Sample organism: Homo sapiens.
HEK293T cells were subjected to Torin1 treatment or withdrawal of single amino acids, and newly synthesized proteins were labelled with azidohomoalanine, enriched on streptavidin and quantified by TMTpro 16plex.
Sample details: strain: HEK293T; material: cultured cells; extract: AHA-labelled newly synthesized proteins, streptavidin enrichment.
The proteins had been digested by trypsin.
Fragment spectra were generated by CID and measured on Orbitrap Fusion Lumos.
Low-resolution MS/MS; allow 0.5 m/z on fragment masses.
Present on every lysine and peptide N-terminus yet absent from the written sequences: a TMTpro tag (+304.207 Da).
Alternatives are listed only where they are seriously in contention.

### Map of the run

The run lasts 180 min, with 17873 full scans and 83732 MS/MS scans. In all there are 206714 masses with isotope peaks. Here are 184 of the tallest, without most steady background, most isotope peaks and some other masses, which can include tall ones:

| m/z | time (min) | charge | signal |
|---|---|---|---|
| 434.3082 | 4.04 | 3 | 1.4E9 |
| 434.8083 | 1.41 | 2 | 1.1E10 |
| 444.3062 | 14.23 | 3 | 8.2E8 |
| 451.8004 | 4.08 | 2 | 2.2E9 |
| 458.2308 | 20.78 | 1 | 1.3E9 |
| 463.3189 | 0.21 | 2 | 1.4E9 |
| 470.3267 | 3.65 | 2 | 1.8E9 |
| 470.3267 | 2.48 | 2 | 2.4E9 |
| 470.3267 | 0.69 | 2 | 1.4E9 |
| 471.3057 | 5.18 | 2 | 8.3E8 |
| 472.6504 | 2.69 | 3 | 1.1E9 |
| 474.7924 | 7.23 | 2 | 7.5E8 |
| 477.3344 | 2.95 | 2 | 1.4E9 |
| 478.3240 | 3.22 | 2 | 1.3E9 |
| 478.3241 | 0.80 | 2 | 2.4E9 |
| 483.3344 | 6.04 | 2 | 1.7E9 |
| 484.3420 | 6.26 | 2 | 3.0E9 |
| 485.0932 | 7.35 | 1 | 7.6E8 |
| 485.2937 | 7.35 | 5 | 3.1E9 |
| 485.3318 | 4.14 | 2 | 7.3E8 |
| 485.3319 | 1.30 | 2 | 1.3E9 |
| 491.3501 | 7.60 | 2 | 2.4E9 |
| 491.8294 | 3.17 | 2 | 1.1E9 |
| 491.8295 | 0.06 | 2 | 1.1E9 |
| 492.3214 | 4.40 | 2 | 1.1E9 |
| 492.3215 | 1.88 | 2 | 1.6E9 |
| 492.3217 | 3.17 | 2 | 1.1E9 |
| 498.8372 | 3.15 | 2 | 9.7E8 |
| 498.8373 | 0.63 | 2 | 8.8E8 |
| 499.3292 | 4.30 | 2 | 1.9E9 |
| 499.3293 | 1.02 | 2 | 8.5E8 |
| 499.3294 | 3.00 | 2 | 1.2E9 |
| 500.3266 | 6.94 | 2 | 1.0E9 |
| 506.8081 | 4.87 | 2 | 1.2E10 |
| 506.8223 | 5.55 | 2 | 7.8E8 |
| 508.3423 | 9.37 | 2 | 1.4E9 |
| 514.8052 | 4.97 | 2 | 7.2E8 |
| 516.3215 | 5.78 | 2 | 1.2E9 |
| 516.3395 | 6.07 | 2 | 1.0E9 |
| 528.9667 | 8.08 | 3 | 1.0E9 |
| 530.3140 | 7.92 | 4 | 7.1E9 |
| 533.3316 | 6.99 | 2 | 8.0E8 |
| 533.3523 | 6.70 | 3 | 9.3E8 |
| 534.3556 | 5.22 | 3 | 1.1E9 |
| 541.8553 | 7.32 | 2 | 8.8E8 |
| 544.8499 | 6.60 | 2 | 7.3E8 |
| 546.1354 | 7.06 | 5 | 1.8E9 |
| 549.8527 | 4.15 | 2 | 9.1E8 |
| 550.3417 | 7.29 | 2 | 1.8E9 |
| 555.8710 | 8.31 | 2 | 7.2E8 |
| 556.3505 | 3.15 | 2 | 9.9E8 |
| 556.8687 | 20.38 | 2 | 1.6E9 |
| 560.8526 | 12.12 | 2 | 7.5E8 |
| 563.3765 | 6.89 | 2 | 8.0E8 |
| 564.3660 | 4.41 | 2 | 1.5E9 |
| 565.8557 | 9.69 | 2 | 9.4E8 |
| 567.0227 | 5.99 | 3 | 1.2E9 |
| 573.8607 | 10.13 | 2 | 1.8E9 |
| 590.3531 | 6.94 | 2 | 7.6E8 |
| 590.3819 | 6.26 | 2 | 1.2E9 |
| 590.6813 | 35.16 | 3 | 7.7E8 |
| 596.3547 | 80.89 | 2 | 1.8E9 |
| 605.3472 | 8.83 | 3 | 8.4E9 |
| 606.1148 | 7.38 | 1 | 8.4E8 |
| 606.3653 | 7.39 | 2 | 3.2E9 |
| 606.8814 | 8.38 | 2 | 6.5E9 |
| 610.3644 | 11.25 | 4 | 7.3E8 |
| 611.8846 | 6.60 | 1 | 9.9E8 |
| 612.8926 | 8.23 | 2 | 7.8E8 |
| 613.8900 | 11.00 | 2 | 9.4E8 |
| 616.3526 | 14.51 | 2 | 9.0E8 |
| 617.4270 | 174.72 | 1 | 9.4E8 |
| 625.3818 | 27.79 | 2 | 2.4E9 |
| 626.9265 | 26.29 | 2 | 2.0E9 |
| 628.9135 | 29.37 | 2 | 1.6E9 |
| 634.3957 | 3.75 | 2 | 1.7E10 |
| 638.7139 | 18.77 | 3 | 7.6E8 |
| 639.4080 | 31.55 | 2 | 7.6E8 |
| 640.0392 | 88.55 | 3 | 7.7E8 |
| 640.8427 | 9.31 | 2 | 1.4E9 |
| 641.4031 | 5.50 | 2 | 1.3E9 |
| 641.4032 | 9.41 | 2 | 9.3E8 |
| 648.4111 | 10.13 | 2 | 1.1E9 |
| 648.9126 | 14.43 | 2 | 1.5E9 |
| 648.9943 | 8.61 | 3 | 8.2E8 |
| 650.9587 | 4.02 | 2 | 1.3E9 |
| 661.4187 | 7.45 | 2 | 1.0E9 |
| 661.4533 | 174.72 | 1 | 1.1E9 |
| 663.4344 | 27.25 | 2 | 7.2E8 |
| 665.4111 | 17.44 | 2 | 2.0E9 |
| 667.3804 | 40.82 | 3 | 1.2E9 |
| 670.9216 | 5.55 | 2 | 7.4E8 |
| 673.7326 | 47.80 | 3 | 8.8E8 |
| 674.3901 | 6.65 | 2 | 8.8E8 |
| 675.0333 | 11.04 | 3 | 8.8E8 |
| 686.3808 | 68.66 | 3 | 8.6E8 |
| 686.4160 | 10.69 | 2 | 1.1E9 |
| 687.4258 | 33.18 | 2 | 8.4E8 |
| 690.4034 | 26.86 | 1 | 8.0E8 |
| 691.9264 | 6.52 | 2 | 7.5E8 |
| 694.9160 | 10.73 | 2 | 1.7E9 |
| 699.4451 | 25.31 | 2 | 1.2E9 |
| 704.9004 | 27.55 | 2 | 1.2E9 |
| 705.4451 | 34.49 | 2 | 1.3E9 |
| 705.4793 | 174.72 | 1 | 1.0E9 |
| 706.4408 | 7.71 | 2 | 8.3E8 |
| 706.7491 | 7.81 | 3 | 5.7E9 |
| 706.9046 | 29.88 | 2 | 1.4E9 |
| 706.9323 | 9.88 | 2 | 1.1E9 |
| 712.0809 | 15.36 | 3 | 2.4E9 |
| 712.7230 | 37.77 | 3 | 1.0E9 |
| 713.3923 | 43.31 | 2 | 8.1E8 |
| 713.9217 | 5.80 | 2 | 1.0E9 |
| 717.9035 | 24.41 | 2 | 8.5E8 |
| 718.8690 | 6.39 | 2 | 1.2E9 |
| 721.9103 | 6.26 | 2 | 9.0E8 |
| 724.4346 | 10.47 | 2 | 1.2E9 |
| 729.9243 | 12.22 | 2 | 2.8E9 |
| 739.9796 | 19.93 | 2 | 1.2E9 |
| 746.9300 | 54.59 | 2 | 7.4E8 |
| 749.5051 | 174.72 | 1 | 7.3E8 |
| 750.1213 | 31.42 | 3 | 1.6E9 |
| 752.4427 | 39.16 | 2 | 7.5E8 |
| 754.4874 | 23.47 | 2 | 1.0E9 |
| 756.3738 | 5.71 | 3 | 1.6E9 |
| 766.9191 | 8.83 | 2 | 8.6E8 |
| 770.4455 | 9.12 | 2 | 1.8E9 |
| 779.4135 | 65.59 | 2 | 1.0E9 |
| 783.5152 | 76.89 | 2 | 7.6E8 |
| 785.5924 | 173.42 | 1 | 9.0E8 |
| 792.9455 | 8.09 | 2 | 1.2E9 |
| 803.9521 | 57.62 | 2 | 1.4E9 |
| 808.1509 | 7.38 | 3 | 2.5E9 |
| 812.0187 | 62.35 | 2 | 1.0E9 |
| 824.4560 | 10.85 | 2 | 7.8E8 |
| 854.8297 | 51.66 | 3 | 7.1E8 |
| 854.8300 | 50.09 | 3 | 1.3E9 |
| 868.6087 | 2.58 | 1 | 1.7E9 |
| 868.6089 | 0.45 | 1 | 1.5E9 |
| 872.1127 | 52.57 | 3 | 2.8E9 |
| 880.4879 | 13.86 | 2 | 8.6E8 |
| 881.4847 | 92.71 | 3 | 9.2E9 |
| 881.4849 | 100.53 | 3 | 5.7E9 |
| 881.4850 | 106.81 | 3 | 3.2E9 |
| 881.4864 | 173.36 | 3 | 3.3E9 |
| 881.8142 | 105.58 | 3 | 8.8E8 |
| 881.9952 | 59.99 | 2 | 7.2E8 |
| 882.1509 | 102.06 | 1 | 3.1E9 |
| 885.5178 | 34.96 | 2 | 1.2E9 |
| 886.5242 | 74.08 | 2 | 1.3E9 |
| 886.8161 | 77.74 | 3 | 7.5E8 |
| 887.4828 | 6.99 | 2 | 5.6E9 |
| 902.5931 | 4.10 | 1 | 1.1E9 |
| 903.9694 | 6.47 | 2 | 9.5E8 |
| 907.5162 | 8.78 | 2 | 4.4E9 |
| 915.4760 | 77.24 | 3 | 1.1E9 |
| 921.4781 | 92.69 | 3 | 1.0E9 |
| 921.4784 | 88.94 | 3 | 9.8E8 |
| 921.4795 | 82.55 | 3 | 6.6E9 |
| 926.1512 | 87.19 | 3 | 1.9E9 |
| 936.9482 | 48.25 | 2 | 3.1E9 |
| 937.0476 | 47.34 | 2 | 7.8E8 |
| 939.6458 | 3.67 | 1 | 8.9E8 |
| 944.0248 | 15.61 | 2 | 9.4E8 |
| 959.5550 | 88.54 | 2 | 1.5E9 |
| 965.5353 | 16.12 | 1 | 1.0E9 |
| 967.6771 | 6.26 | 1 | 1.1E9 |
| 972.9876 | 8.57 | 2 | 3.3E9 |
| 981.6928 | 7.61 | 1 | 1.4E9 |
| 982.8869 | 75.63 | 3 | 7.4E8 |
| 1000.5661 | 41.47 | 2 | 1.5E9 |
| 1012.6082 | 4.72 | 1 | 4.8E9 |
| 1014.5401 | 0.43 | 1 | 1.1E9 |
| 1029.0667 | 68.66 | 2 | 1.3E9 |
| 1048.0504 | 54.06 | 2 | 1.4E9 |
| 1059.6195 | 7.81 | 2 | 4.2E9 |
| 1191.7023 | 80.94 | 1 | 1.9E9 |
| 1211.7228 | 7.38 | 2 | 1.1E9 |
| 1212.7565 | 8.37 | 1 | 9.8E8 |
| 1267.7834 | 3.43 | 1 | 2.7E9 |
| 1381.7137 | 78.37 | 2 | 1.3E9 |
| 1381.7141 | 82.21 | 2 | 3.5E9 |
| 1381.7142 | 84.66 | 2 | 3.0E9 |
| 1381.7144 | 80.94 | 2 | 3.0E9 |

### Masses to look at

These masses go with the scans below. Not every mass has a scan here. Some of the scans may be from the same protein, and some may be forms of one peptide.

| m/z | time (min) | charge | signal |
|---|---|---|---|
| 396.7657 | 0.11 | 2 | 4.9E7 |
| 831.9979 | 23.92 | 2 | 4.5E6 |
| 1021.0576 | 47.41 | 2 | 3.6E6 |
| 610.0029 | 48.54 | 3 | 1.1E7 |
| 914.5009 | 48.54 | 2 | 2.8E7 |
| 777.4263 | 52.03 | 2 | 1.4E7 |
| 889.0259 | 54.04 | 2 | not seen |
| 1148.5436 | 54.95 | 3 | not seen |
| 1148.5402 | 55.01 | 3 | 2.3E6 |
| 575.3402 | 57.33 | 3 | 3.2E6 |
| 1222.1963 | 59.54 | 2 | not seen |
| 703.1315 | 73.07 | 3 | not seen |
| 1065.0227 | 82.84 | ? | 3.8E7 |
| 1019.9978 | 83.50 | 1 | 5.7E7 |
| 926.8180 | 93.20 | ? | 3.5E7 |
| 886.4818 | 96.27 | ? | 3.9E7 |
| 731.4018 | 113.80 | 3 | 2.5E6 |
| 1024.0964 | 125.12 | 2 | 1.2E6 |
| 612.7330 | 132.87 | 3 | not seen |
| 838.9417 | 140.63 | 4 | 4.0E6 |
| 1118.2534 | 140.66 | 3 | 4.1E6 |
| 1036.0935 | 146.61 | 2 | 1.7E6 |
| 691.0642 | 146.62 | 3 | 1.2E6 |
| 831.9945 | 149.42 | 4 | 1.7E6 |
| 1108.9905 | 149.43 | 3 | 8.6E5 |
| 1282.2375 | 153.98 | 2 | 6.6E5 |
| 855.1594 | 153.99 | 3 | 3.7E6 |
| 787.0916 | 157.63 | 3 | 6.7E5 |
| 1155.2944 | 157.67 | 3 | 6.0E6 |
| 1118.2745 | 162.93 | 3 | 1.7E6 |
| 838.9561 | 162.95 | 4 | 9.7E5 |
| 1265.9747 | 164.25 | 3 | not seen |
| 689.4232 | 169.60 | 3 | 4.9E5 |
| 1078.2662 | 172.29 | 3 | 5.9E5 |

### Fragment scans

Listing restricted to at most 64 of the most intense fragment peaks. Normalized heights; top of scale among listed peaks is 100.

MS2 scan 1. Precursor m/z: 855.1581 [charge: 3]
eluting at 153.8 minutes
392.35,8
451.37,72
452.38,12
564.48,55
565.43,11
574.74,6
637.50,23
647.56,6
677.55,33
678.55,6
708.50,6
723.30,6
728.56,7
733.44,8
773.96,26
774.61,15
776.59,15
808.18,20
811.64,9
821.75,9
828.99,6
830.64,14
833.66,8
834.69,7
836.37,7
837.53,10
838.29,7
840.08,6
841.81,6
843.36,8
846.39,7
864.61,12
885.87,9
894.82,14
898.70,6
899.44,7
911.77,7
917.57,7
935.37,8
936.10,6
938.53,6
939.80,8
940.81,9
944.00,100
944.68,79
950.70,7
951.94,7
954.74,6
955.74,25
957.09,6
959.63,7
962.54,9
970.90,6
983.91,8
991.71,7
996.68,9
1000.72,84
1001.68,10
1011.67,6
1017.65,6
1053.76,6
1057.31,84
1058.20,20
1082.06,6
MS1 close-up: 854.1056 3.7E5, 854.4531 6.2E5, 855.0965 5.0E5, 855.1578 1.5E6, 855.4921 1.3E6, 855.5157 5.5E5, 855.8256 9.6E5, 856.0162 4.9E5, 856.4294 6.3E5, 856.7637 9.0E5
Peptide call: SPEDPQVLDNFLQVLIK
Confidence in the match: confident
Close rivals: -
Protein: [Pyruvate dehydrogenase (acetyl-transferring)] kinase isozyme 3, mitochondrial (PDK3, Q15120)
Peak identities: 944.00 b14++; 1057.31 b16++; 1000.72 b15++; 451.37 y1; 564.48 y2; 677.55 y3; 773.96 b11++; 776.59 y4; 830.64 b12++; 894.82 b13++; 452.38 y1 13C; 565.43 y2 13C; 821.75 b12-H2O++; 733.44 b4; 392.35 b1; 678.55 y3 13C; 1017.65 y6

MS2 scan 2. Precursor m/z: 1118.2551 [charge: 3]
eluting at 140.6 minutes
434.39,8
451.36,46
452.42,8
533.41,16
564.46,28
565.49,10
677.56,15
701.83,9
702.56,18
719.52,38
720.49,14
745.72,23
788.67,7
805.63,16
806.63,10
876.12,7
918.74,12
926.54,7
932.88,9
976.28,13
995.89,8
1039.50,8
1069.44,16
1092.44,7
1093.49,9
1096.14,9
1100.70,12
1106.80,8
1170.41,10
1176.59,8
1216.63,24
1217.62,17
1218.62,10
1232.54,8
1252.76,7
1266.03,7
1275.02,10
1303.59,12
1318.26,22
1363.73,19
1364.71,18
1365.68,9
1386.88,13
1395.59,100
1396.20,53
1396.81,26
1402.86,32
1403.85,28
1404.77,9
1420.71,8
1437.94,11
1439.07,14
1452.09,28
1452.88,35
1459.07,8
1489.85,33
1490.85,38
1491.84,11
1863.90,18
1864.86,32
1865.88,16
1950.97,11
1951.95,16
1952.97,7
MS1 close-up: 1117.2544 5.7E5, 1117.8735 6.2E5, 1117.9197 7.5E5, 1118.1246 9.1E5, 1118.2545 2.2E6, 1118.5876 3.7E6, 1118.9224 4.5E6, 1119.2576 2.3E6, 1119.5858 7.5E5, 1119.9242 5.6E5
Peptide call: EVWPEGDVFGSQDISPEEEIQLLK
Confidence in the match: confident
Close rivals: -
Protein: Protein timeless homolog (TIMELESS, Q9UNS1)
Peak identities: 1395.59 b22++; 451.36 y1; 1490.85 y10 13C; 719.52 b3; 1489.85 y10; 1402.86 y9; 1403.85 y9 13C; 564.46 y2; 1216.63 b8; 745.72 y10++; 1363.73 b9; 1364.71 b9 13C; 1863.90 b14; 1217.62 b8 13C; 805.63 y4; 1069.44 y16++; 533.41 b2; 677.56 y3; 720.49 b3 13C; 976.28 b15++; 918.74 y5; 1950.97 b15; 1275.02 b20++; 806.63 y4 13C; 565.49 y2 13C; 932.88 b14++; 995.89 y15++; 1176.59 y18++ or y7; 452.42 y1 13C; 1420.71 b10; 876.12 b13++

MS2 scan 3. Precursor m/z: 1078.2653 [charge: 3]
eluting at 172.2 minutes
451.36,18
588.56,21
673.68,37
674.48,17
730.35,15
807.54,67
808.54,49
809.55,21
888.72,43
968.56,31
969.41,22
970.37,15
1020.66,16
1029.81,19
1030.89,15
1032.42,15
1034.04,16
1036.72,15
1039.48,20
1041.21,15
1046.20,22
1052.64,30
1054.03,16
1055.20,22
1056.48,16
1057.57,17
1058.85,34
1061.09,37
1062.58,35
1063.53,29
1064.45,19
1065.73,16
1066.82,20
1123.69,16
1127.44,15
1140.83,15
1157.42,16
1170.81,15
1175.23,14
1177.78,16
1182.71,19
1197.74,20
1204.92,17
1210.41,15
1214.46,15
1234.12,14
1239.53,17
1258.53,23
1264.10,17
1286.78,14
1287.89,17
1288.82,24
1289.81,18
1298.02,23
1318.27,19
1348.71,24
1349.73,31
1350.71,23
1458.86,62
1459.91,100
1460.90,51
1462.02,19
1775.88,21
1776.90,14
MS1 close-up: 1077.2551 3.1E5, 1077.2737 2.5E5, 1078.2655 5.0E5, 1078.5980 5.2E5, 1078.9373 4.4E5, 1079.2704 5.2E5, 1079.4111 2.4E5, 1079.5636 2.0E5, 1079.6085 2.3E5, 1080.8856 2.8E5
Peptide call: LFTDPLALLGLPAEEPEPAFPPVLEPR
Confidence in the match: fairly confident
Close rivals: -
Protein: Signal-induced proliferation-associated protein 1 (SIPA1, Q96FS4)
Peak identities: 807.54 y7; 1458.86 b11; 673.68 b10++; 1062.58 b7; 1063.53 b7 13C; 1348.71 y12; 1288.82 b9; 1029.81 y19++; 1289.81 b9 13C; 1020.66 y19-H2O++

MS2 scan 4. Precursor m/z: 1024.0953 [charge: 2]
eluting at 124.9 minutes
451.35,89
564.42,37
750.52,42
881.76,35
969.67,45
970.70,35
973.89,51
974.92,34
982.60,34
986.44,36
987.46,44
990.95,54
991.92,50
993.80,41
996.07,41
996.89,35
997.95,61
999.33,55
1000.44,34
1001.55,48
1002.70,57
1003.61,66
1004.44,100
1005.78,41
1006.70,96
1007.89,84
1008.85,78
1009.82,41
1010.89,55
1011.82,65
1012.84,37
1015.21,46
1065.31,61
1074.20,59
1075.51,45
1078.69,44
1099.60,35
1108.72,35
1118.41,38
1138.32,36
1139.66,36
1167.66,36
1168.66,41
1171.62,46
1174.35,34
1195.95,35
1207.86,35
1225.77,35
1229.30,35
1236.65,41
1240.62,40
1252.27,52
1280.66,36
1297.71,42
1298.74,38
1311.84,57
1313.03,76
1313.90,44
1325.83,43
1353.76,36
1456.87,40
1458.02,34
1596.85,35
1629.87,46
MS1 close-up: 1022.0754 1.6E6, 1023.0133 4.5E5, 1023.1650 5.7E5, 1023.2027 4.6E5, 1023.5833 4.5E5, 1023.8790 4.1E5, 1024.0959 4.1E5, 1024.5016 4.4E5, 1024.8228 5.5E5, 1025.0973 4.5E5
Peptide call: LYLFQAQEWLK
Confidence in the match: confident
Close rivals: -
Protein: Integral membrane protein GPR180 (GPR180, Q86V85)
Peak identities: 451.35 y1; 1015.21 prec-H2O++; 1629.87 y10; 969.67 b5; 1078.69 y6; 750.52 y3; 1297.71 b8; 1168.66 b7; 1298.74 b8 13C; 564.42 y2; 1353.76 y8; 970.70 b5 13C; 1596.85 b10

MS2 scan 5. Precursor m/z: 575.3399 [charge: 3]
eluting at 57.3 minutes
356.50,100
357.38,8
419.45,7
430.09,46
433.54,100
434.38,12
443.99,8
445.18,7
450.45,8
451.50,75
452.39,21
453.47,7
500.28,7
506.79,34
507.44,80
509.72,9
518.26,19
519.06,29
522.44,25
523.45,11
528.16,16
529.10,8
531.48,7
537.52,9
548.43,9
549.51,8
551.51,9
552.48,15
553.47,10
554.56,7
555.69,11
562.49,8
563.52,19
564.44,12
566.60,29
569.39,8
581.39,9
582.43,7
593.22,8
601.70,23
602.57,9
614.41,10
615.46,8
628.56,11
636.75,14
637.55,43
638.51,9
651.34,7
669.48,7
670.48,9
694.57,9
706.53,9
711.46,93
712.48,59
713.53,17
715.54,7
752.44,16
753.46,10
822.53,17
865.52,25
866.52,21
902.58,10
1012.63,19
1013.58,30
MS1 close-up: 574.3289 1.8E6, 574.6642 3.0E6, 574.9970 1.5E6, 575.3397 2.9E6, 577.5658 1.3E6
Peptide call: YVANLFPYK as its M+1 isotope
Confidence in the match: fairly confident
Close rivals: FSTLLM[Oxidation]M[Oxidation]LK (doubtful)
The fragments do not clearly separate these candidates.
Protein: Inorganic pyrophosphatase (PPA1, Q15181) (or a close relative)
Peak identities for the leading candidate: 356.50 y3++; 433.54 b5++; 711.46 y3; 451.50 y1; 430.09 y4++; 506.79 b6++; 865.52 b5; 452.39 y1 13C; 1012.63 b6; 752.44 b4; 628.56 y8++; 753.46 b4 13C; 614.41 y2

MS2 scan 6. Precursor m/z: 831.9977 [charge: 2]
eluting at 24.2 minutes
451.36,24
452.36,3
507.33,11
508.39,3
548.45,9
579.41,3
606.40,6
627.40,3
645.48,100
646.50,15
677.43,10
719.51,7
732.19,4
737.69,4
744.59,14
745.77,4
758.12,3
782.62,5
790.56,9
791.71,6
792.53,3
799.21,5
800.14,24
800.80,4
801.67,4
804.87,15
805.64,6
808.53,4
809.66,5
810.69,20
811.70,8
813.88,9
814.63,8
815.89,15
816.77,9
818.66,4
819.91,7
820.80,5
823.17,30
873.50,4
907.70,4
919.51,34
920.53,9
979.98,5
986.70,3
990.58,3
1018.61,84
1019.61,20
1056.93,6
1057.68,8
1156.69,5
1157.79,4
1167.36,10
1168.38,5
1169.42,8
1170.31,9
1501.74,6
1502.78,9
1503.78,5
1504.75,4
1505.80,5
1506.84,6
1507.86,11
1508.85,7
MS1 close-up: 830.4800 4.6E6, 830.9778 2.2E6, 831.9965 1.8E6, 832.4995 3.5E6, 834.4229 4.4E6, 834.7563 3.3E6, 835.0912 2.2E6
Peptide call: SDVALEVPPK
Confidence in the match: confident
Close rivals: -
Protein: Lymphoid-specific helicase (HELLS, Q9NRZ9)
Peak identities: 645.48 y3; 1018.61 b7; 919.51 b6; 823.17 prec-H2O++; 451.36 y1; 1019.61 b7 13C; 646.50 y3 13C; 744.59 y4; 507.33 b2; 677.43 b4; 920.53 b6 13C; 790.56 b5; 548.45 y2; 1057.68 y7; 606.40 b3; 791.71 b5 13C; 1156.69 y8; 745.77 y4 13C; 873.50 y5; 1157.79 y8 13C; 452.36 y1 13C; 986.70 y6; 508.39 b2 13C

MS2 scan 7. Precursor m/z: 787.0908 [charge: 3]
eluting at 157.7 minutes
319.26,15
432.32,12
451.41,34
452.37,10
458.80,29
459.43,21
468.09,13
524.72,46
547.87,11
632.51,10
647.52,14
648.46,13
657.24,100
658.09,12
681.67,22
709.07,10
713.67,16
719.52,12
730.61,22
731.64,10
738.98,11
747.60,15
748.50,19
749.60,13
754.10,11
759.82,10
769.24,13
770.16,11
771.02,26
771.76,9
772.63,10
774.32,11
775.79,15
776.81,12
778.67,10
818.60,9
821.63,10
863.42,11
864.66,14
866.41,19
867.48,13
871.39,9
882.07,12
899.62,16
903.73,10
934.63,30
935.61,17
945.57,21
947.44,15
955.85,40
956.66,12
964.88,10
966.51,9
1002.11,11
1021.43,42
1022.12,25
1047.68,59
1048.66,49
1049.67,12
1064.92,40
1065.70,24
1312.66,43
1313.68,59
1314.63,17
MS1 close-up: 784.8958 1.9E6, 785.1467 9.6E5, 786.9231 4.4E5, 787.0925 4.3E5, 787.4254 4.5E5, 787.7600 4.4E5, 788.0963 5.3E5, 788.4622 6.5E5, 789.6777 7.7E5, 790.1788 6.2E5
Peptide call: QTLTWIPDSFFSSLLSGR
Confidence in the match: confident
Close rivals: -
Protein: SH3KBP1-binding protein 1 (SHKBP1, Q8TBC3)
Peak identities: 657.24 y12++; 1047.68 b6; 1048.66 b6 13C; 1312.66 y12; 1021.43 b15++; 1064.92 b16++; 934.63 b5; 748.50 b4; 866.41 y8; 935.61 b5 13C; 713.67 y13++; 319.26 y3; 747.60 b10++; 647.52 b3; 864.66 b12++; 867.48 y8 13C; 432.32 y4; 719.52 y7; 964.88 b14++; 632.51 y6

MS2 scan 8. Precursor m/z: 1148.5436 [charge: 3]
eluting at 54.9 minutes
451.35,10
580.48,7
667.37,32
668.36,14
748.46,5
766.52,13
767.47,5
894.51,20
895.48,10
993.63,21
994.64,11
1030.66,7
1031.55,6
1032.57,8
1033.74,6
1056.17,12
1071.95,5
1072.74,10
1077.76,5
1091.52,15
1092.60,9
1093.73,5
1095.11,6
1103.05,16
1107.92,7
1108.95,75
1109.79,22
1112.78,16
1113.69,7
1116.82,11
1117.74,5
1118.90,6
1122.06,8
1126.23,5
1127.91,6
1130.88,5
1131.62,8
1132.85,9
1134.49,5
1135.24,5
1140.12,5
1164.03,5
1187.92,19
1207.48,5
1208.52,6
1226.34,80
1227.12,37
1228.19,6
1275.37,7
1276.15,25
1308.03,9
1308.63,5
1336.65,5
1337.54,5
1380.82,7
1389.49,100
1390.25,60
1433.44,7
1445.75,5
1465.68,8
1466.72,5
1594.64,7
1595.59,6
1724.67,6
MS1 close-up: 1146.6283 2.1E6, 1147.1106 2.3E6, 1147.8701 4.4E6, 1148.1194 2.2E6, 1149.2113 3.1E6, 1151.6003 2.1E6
Peptide call: GAEEEEEEEEEEEEELQVVQVSEK
Confidence in the match: fairly confident
Close rivals: -
Protein: Protein timeless homolog (TIMELESS, Q9UNS1)
Peak identities: 1389.49 b21++; 1226.34 b18++; 667.37 y3; 993.63 y6; 894.51 y5; 1112.78 b16++; 668.36 y3 13C; 766.52 y4; 1056.17 b15++; 994.64 y6 13C; 895.48 y5 13C; 451.35 y1; 1465.68 b10; 580.48 y2; 1594.64 b11; 1595.59 b11 13C; 748.46 y4-H2O; 1336.65 b9; 767.47 y4 13C; 1466.72 b10 13C; 1308.63 a9; 1337.54 b9 13C; 1445.75 y10-NH3; 1207.48 b8

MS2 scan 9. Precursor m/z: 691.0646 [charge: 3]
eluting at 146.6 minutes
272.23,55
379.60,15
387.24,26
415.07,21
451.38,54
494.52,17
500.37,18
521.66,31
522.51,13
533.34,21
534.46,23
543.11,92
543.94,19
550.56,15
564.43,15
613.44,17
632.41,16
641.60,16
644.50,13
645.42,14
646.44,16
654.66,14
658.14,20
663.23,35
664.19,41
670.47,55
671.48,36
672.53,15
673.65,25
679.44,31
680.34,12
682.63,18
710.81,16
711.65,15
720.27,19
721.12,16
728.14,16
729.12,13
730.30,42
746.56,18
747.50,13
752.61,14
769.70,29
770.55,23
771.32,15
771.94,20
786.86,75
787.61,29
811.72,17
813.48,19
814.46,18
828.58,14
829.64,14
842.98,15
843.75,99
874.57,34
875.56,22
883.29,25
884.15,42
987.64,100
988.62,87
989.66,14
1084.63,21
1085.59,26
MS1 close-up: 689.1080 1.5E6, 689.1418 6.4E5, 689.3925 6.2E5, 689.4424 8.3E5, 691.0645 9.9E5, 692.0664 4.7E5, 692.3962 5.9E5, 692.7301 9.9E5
Peptide call: ILDIDIPMSVGIIDPR
Confidence in the match: confident
Close rivals: -
Protein: Alpha-globin transcription factor CP2 (TFCP2, Q12800)
Peak identities: 987.64 b6 or y9; 543.11 y10++; 786.86 b12++; 670.47 y6; 272.23 y2; 730.30 b11++; 874.57 b5; 387.24 y3; 875.56 b5 13C; 1084.63 y10 or b7; 500.37 y4; 494.52 y9++ or b6++; 613.44 y5; 646.44 b3; 842.98 b13++

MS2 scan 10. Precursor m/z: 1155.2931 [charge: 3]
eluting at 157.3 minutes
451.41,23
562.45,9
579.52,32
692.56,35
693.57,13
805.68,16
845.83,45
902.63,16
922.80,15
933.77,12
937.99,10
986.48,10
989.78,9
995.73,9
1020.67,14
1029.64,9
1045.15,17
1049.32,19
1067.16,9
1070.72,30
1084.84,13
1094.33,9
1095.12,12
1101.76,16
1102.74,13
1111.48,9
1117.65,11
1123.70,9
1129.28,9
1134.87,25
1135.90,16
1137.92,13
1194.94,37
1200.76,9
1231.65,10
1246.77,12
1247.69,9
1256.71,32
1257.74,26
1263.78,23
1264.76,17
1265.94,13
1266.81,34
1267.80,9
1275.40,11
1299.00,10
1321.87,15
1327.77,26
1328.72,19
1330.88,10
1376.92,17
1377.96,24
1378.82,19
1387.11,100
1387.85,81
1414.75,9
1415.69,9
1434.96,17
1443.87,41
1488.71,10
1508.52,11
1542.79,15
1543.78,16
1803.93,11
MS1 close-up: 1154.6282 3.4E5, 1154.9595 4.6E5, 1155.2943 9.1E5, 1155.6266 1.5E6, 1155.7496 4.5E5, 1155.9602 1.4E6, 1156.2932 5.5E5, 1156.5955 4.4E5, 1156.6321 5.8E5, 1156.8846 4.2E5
Peptide call: SGPPGEEAQVASQFIADVIENSQIIQK
Confidence in the match: confident
Close rivals: -
Protein: Exosome complex component RRP43 (EXOSC8, Q96B26)
Peak identities: 1387.11 b24++; 845.83 b14++; 692.56 y3; 579.52 y2; 1256.71 b10; 1257.74 b10 13C; 1327.77 b11; 1134.87 y7; 1377.96 b24-H2O++; 1263.78 y8; 451.41 y1; 1328.72 b11 13C; 1264.76 y8 13C; 1376.92 y9; 1543.78 b13 13C; 805.68 y4; 1135.90 y7 13C; 1542.79 b13; 1020.67 y6; 693.57 y3 13C; 1246.77 y8-NH3; 933.77 y5; 1508.52 y25++; 1029.64 b8; 1415.69 b12 13C; 1414.75 b12; 562.45 y2-NH3; 1247.69 y8-NH3 13C

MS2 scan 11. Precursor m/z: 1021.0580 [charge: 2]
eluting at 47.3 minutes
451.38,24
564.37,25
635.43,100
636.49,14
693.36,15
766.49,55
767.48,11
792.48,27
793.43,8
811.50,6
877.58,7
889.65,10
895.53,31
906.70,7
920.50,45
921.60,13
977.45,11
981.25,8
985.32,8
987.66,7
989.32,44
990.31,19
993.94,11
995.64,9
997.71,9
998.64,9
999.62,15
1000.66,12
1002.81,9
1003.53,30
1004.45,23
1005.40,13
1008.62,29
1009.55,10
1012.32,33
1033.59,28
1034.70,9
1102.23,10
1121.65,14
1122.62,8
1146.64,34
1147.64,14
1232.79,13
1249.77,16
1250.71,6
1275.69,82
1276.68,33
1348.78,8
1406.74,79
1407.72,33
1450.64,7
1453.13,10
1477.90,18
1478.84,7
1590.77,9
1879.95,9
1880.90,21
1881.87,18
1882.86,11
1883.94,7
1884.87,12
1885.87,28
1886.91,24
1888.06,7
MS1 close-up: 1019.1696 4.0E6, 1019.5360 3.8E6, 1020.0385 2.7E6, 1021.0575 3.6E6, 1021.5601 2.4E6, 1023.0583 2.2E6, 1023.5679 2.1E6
Peptide call: GSDEVQILEMPSK
Confidence in the match: confident
Close rivals: -
Protein: Guanine nucleotide-binding protein subunit beta-like protein 1 (GNB1L, Q9BYB4)
Peak identities: 635.43 y3; 1275.69 b9; 1406.74 b10; 766.49 y4; 920.50 b6; 1146.64 b8; 1407.72 b10 13C; 1012.32 prec-H2O++; 1276.68 b9 13C; 895.53 y5; 1008.62 y6; 1033.59 b7; 792.48 b5; 564.37 b3; 451.38 y1; 1477.90 y10; 1249.77 y8; 693.36 b4; 1121.65 y7; 636.49 y3 13C; 1147.64 b8 13C; 1232.79 y8-NH3; 921.60 b6 13C; 767.48 y4 13C; 1009.55 y6 13C; 1034.70 b7 13C; 1590.77 b12; 793.43 b5 13C; 1122.62 y7 13C; 1348.78 y9; 1478.84 y10 13C; 877.58 y5-H2O; 1250.71 y8 13C

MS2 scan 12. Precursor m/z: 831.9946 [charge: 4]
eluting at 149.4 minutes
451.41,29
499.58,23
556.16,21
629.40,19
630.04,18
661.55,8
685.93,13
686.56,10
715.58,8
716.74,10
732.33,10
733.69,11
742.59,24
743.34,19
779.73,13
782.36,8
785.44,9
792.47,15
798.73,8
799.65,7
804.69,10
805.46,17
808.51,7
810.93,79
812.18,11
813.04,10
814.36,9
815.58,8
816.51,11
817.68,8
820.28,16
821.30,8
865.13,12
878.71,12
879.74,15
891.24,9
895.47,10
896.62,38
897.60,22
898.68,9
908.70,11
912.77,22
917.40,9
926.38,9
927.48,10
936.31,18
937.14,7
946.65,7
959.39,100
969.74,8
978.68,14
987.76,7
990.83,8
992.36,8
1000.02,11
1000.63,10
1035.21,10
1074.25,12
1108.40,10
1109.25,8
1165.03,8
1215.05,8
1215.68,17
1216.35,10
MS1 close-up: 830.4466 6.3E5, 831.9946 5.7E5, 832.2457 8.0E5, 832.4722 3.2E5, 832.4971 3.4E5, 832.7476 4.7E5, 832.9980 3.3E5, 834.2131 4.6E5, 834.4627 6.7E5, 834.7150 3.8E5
Peptide call: TIITYPWFQNSSVILFLNKK
Confidence in the match: confident
Close rivals: -
Protein: Guanine nucleotide-binding protein subunit alpha-11 (GNA11, P29992) (or a close relative)
Peak identities: 810.93 y15+++; 896.62 b5; 451.41 y1; 499.58 y3++; 897.60 b5 13C; 936.31 y11++ or y18+++; 1215.68 y15++; 865.13 y16+++; 1000.02 y12++; 1108.40 b16++; 1165.03 b17++

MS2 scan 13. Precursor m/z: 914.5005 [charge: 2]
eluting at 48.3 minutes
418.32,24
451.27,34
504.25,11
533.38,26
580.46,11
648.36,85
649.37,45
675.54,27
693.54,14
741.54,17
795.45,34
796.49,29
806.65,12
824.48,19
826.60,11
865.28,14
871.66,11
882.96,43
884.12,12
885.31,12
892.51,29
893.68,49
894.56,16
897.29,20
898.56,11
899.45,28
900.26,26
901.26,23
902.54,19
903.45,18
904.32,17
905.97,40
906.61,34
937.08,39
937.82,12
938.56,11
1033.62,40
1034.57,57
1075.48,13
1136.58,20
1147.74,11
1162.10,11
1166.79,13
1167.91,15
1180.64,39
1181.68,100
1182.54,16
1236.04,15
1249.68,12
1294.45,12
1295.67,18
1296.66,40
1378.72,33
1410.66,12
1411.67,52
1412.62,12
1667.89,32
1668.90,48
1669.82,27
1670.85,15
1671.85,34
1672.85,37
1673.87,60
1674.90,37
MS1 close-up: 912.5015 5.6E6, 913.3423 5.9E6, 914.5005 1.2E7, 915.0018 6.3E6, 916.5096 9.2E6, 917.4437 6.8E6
Peptide call: IDDFPNELEK
Confidence in the match: confident
Close rivals: -
Protein: Lymphoid-specific helicase (HELLS, Q9NRZ9)
Peak identities: 648.36 b3; 649.37 b3 13C; 1033.62 y6; 905.97 prec-H2O++; 1180.64 y7; 451.27 y1; 795.45 b4; 892.51 b5; 675.54 y3-H2O; 533.38 b2; 418.32 b1; 1295.67 y8; 693.54 y3; 1410.66 y9; 580.46 y2

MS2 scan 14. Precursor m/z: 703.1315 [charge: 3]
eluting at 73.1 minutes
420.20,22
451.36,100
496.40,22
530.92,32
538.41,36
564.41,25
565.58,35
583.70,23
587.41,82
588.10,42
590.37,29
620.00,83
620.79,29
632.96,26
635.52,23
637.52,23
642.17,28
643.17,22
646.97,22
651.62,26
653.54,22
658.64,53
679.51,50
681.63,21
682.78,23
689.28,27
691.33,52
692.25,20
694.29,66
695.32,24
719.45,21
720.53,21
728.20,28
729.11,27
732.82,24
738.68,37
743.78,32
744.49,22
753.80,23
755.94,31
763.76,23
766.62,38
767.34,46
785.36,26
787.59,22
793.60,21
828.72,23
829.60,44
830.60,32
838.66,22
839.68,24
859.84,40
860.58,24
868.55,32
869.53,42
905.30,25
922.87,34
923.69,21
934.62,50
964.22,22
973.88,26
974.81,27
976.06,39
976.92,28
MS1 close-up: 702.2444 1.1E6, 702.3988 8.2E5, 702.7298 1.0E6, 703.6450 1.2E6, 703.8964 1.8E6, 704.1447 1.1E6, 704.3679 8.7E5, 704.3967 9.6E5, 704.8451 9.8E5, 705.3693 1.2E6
Peptide call: KPILLPSWIK
Confidence in the match: confident
Close rivals: -
Protein: DNA topoisomerase 2-binding protein 1 (TOPBP1, Q92547)
Peak identities: 451.36 y1; 587.41 b5++; 934.62 y5; 679.51 b7++; 530.92 b4++; 564.41 y2; 637.52 y8++

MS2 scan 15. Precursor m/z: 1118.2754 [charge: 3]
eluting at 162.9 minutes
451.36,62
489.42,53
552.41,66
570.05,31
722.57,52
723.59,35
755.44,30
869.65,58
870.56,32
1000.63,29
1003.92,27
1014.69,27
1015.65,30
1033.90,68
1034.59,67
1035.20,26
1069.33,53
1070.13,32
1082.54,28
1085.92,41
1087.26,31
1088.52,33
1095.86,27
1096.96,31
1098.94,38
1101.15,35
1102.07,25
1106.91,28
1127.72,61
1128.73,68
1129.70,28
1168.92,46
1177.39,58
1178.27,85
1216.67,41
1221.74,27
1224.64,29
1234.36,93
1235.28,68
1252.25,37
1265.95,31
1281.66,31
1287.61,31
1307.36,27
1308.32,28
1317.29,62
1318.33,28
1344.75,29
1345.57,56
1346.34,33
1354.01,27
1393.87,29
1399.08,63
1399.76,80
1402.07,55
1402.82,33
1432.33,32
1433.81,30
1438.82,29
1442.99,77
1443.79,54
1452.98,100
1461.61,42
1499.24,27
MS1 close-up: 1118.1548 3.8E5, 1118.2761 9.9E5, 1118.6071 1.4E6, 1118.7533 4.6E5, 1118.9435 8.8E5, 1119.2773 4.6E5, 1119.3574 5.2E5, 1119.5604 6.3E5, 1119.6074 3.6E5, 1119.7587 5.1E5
Peptide call: AIPLWELPDQEEVQLADTMFGLTK
Confidence in the match: fairly confident
Close rivals: -
Protein: Twinkle mtDNA helicase (TWNK, Q96RR1)
Peak identities: 1442.99 b23-H2O++; 1033.90 b15++; 552.41 y2; 451.36 y1; 1127.72 b7; 1177.39 b18++; 869.65 y5; 489.42 b2; 1069.33 b16++; 722.57 y4; 1216.67 y8; 870.56 y5 13C; 1287.61 y9; 1224.64 b8; 1344.75 b21++; 1000.63 y6; 1014.69 b6; 1307.36 b20-H2O++

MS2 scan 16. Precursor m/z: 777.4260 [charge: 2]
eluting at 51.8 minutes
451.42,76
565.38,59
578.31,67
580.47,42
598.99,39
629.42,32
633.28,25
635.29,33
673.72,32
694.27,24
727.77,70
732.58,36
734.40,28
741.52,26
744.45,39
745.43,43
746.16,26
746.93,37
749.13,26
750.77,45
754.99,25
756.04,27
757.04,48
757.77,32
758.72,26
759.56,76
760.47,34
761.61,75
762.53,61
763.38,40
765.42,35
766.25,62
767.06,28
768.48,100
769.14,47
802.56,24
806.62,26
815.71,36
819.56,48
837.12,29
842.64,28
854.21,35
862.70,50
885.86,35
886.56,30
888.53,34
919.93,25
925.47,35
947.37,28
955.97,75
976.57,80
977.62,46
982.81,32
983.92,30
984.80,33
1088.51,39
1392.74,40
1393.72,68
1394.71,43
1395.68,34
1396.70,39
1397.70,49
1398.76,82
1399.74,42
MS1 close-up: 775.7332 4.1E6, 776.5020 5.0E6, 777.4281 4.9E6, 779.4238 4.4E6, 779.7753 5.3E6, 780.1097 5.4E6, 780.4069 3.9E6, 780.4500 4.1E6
Peptide call: SADFAELEVLR
Confidence in the match: fairly confident
Close rivals: -
Protein: Protein timeless homolog (TIMELESS, Q9UNS1)
Peak identities: 768.48 prec-H2O++; 976.57 y8; 578.31 b3; 977.62 y8 13C; 925.47 b6; 629.42 y5; 741.52 y6-NH3

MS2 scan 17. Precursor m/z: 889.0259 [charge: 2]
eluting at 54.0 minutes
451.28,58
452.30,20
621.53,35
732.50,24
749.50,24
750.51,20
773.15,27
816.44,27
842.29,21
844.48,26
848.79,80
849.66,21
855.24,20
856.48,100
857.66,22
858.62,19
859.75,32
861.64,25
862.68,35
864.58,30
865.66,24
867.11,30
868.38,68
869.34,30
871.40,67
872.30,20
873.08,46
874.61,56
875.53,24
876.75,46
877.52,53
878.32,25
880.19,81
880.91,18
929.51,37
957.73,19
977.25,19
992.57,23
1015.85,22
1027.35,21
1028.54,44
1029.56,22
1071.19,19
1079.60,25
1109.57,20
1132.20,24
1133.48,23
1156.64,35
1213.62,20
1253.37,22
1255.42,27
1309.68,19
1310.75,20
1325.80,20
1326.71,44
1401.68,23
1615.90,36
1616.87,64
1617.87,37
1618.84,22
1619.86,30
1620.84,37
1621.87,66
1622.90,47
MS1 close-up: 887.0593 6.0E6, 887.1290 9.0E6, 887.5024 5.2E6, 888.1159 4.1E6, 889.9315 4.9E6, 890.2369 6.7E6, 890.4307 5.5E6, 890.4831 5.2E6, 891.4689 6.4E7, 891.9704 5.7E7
Peptide call: FGGSYIVQGLK
Confidence in the match: confident
Close rivals: -
Protein: Protein timeless homolog (TIMELESS, Q9UNS1)
Peak identities: 880.19 prec-H2O++; 451.28 y1; 1326.71 b10; 1028.54 b7; 929.51 b6; 621.53 y3; 1156.64 b8; 816.44 b5; 749.50 y4; 732.50 y4-NH3; 1029.56 b7 13C; 1325.80 y10; 452.30 b1; 1213.62 b9; 1309.68 b10-NH3

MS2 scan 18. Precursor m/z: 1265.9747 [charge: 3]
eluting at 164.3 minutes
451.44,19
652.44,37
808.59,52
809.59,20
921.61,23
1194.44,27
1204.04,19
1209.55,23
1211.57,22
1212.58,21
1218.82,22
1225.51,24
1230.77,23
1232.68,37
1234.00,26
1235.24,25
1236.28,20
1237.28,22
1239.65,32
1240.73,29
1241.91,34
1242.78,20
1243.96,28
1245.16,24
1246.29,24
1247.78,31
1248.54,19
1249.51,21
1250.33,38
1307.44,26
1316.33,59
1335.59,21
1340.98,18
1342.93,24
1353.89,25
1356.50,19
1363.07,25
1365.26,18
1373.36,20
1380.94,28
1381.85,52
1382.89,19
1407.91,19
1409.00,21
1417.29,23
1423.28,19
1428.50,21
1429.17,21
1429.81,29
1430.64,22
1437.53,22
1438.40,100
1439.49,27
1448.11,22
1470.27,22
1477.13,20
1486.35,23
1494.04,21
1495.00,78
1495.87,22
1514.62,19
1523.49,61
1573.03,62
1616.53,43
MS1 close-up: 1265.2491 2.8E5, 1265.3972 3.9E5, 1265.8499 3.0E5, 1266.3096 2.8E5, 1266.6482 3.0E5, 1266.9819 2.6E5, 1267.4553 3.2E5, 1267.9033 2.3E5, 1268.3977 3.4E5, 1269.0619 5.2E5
Peptide call: GDGTQNSANPSPSGGDSALSGELSASLPGLLSDK as its M+1 isotope
Confidence in the match: doubtful
Close rivals: GDGTQN[Deamidated]SANPSPSGGDSALSGELSASLPGLLSDK (doubtful); GDGTQNSAN[Deamidated]PSPSGGDSALSGELSASLPGLLSDK (doubtful)
The extra dalton could be deamidation or an isotope peak.
Protein: Histone-lysine N-methyltransferase, H3 lysine-36 specific (NSD1, Q96L73), if the peptide is right
Peak identities for the leading candidate: 1316.33 b26-H2O++; 1381.85 b27++; 1380.94 y26++; 1246.29 b24++; 1237.28 b24-H2O++; 451.44 y1

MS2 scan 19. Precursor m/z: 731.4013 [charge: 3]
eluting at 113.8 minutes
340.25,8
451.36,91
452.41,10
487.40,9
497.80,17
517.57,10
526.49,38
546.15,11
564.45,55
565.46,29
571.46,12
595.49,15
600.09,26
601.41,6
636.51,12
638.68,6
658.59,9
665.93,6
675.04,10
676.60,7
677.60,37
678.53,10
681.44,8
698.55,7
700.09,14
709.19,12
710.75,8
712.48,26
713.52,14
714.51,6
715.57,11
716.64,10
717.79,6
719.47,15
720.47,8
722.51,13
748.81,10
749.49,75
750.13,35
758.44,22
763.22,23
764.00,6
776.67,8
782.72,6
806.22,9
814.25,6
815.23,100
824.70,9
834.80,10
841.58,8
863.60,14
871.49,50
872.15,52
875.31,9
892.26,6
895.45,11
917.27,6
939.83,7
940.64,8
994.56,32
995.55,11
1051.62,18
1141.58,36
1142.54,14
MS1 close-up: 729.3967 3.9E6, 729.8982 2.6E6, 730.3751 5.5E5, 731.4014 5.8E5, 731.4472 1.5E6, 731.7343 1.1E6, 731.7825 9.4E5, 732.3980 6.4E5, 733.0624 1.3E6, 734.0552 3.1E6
Peptide call: FDGDVGVFPLEFNK
Confidence in the match: confident
Close rivals: -
Protein: Twinkle mtDNA helicase (TWNK, Q96RR1)
Peak identities: 451.36 y1; 526.49 y6++; 1141.58 b8; 994.56 b7; 712.48 y3; 600.09 y7++; 1051.62 y6; 497.80 b7++; 1142.54 b8 13C; 713.52 y3 13C; 571.46 b8++; 995.55 b7 13C; 895.45 b6; 841.58 y4; 676.60 b10++

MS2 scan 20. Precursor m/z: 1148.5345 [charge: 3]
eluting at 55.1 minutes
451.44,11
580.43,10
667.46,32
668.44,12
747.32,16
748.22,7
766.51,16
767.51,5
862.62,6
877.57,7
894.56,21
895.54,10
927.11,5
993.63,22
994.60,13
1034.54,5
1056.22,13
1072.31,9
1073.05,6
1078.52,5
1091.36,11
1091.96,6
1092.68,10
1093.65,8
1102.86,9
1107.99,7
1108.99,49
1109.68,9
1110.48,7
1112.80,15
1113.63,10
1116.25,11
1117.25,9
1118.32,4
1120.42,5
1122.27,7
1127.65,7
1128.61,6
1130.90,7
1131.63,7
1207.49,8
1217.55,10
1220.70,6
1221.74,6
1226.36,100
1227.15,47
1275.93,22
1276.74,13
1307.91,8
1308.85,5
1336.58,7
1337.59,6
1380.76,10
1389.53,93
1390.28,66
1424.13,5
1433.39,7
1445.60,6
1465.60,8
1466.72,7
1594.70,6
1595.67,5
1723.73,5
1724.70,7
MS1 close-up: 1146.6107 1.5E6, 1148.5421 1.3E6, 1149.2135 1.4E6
The same precursor as scan 8 and at about the same time. The peaks in common include that scan's b18++, b21++, y1, y2, y3, y4, y5 and y6.
Peptide call: GAEEEEEEEEEEEEELQVVQVSEK
Confidence in the match: fairly confident
Close rivals: -
Protein: Protein timeless homolog (TIMELESS, Q9UNS1)
Peak identities: 1226.36 b18++; 1389.53 b21++; 667.46 y3; 1275.93 b19++; 993.63 y6; 894.56 y5; 766.51 y4; 1112.80 b16++; 994.60 y6 13C; 1056.22 b15++; 668.44 y3 13C; 451.44 y1; 895.54 y5 13C; 580.43 y2; 1092.68 y7; 1465.60 b10; 1093.65 y7 13C; 1207.49 b8; 1724.70 b12 13C; 877.57 y5-NH3; 1336.58 b9; 1466.72 b10 13C; 1220.70 y8; 1337.59 b9 13C; 1594.70 b11; 862.62 b12++; 1723.73 b12; 767.51 y4 13C; 1078.52 b7; 1595.67 b11 13C; 927.11 b13++

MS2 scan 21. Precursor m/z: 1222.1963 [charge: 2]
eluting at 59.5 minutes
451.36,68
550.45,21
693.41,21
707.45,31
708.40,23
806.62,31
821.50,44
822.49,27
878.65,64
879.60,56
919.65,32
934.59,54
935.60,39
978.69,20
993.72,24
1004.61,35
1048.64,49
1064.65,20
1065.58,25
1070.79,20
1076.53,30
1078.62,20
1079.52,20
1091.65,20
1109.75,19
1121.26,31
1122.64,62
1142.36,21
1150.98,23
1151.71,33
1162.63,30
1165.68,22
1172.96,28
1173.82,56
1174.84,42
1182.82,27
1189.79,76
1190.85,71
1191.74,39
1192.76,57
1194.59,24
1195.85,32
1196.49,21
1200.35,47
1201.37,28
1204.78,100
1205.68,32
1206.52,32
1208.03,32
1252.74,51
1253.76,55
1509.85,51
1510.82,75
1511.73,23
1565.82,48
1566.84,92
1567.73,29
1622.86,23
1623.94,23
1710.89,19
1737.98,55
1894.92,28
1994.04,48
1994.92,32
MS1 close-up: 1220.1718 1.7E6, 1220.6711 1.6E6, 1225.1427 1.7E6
Peptide call: TTTVNIGSISTADGSALVK
Confidence in the match: confident
Close rivals: -
Protein: Exosome complex component RRP43 (EXOSC8, Q96B26)
Peak identities: 451.36 y1; 878.65 y6; 934.59 b6; 1252.74 y10; 1509.85 y13; 1565.82 b13; 821.50 b5 or y5; 935.60 b6 13C; 707.45 b4; 993.72 y7; 1622.86 b14 or y14; 1165.68 y9; 550.45 y2; 1064.65 y8; 1078.62 b8

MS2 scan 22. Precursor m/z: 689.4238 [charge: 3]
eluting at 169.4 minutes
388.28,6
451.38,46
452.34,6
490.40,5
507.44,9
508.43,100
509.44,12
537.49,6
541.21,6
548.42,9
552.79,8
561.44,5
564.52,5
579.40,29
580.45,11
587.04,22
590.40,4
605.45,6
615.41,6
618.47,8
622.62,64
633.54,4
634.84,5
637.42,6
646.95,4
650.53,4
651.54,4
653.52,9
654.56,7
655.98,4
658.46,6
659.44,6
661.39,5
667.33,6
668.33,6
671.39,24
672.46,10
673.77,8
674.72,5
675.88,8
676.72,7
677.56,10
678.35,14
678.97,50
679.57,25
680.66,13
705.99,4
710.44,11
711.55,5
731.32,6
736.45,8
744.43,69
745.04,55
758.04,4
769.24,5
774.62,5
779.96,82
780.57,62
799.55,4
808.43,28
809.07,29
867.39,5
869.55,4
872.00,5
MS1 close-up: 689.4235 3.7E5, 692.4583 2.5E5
Peptide call: EAGVLSVLVALMAGK
Confidence in the match: fairly confident
Close rivals: -
Protein: Copper-transporting ATPase 2 (ATP7B, P35670)
Peak identities: 508.43 y2; 779.96 b13++; 744.43 b12++; 622.62 b10++; 678.97 b11++; 451.38 y1; 579.40 y3; 587.04 b9++; 509.44 y2 13C; 710.44 y4; 580.45 y3 13C; 452.34 y1 13C; 774.62 b5; 661.39 b4; 711.55 y4 13C

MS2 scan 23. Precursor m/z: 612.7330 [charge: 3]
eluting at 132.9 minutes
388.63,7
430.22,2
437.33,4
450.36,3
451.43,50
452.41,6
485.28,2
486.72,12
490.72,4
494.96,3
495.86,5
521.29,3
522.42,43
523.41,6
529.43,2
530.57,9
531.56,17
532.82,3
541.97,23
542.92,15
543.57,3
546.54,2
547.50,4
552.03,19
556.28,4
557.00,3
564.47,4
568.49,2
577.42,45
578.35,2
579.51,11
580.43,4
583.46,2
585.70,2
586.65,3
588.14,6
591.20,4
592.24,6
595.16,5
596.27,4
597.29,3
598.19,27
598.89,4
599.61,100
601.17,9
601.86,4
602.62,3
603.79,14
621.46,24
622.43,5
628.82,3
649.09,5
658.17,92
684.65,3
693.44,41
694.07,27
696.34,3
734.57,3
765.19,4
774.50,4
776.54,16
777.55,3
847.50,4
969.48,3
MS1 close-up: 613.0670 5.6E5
Peptide call: VLSAVVQTLVAK
Confidence in the match: fairly confident
Close rivals: -
Protein: Histone-lysine N-methyltransferase, H3 lysine-36 specific (NSD1, Q96L73)
Peak identities: 599.61 b9-H2O++; 658.17 b10++; 451.43 y1; 522.42 y2; 693.44 b11++; 621.46 y3; 552.03 b8++; 523.41 y2 13C; 452.41 y1 13C; 622.43 y3 13C; 774.50 b5; 734.57 y4

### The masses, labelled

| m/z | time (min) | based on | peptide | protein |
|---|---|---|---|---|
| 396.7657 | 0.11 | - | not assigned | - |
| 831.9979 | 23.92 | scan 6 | SDVALEVPPK | HELLS |
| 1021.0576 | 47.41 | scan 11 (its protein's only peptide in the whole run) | GSDEVQILEMPSK | GNB1L (rests on one peptide) |
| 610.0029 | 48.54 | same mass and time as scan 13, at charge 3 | IDDFPNELEK | HELLS |
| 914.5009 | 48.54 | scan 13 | IDDFPNELEK | HELLS |
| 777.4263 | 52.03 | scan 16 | SADFAELEVLR | TIMELESS |
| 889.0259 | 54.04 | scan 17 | FGGSYIVQGLK | TIMELESS |
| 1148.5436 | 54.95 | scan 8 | GAEEEEEEEEEEEEELQVVQVSEK | TIMELESS |
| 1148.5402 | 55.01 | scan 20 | GAEEEEEEEEEEEEELQVVQVSEK | TIMELESS |
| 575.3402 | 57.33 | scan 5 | YVANLFPYK as its M+1 isotope | PPA1 (or a close relative) |
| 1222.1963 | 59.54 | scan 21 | TTTVNIGSISTADGSALVK | EXOSC8 |
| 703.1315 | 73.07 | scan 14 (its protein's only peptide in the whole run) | KPILLPSWIK | TOPBP1 (rests on one peptide) |
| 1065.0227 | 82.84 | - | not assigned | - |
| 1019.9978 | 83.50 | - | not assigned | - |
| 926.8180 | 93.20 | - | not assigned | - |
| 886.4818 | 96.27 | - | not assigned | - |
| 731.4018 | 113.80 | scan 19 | FDGDVGVFPLEFNK | TWNK |
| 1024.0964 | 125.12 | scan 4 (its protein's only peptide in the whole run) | LYLFQAQEWLK | GPR180 (rests on one peptide) |
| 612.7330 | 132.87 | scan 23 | VLSAVVQTLVAK | NSD1 |
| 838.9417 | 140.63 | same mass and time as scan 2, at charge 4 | EVWPEGDVFGSQDISPEEEIQLLK | TIMELESS |
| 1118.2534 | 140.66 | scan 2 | EVWPEGDVFGSQDISPEEEIQLLK | TIMELESS |
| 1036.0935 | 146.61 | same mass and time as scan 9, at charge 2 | ILDIDIPMSVGIIDPR | TFCP2 |
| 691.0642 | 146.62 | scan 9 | ILDIDIPMSVGIIDPR | TFCP2 |
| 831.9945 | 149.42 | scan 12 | TIITYPWFQNSSVILFLNKK | GNA11 (or a close relative) |
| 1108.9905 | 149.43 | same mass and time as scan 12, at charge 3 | TIITYPWFQNSSVILFLNKK | GNA11 (or a close relative) |
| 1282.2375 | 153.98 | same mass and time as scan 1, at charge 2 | SPEDPQVLDNFLQVLIK | PDK3 |
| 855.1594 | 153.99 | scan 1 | SPEDPQVLDNFLQVLIK | PDK3 |
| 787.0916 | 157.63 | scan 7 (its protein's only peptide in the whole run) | QTLTWIPDSFFSSLLSGR | SHKBP1 (rests on one peptide) |
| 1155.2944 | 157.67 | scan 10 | SGPPGEEAQVASQFIADVIENSQIIQK | EXOSC8 |
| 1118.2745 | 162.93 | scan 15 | AIPLWELPDQEEVQLADTMFGLTK | TWNK |
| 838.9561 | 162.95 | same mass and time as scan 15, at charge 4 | AIPLWELPDQEEVQLADTMFGLTK | TWNK |
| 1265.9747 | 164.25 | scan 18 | GDGTQNSANPSPSGGDSALSGELSASLPGLLSDK as its M+1 isotope (only a guess) | NSD1, if the peptide is right |
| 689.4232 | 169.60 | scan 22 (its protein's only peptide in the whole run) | EAGVLSVLVALMAGK | ATP7B (rests on one peptide) |
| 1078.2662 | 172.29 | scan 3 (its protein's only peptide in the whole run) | LFTDPLALLGLPAEEPEPAFPPVLEPR | SIPA1 (rests on one peptide) |

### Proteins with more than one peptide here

- Scans 2, 8, 16, 17 and 20: 4 peptides of Protein timeless homolog (TIMELESS, Q9UNS1). These scans cover residues 247-257, 278-288, 624-647 and 664-687 of its 1208 residues.
- Scans 6 and 13: 2 peptides of Lymphoid-specific helicase (HELLS, Q9NRZ9). These scans cover residues 454-463 and 521-530 of its 838 residues.
- Scans 10 and 21: 2 peptides of Exosome complex component RRP43 (EXOSC8, Q96B26). These scans cover residues 34-52 and 95-121 of its 276 residues.
- Scans 15 and 19: 2 peptides of Twinkle mtDNA helicase (TWNK, Q96RR1). These scans cover residues 161-184 and 610-623 of its 684 residues.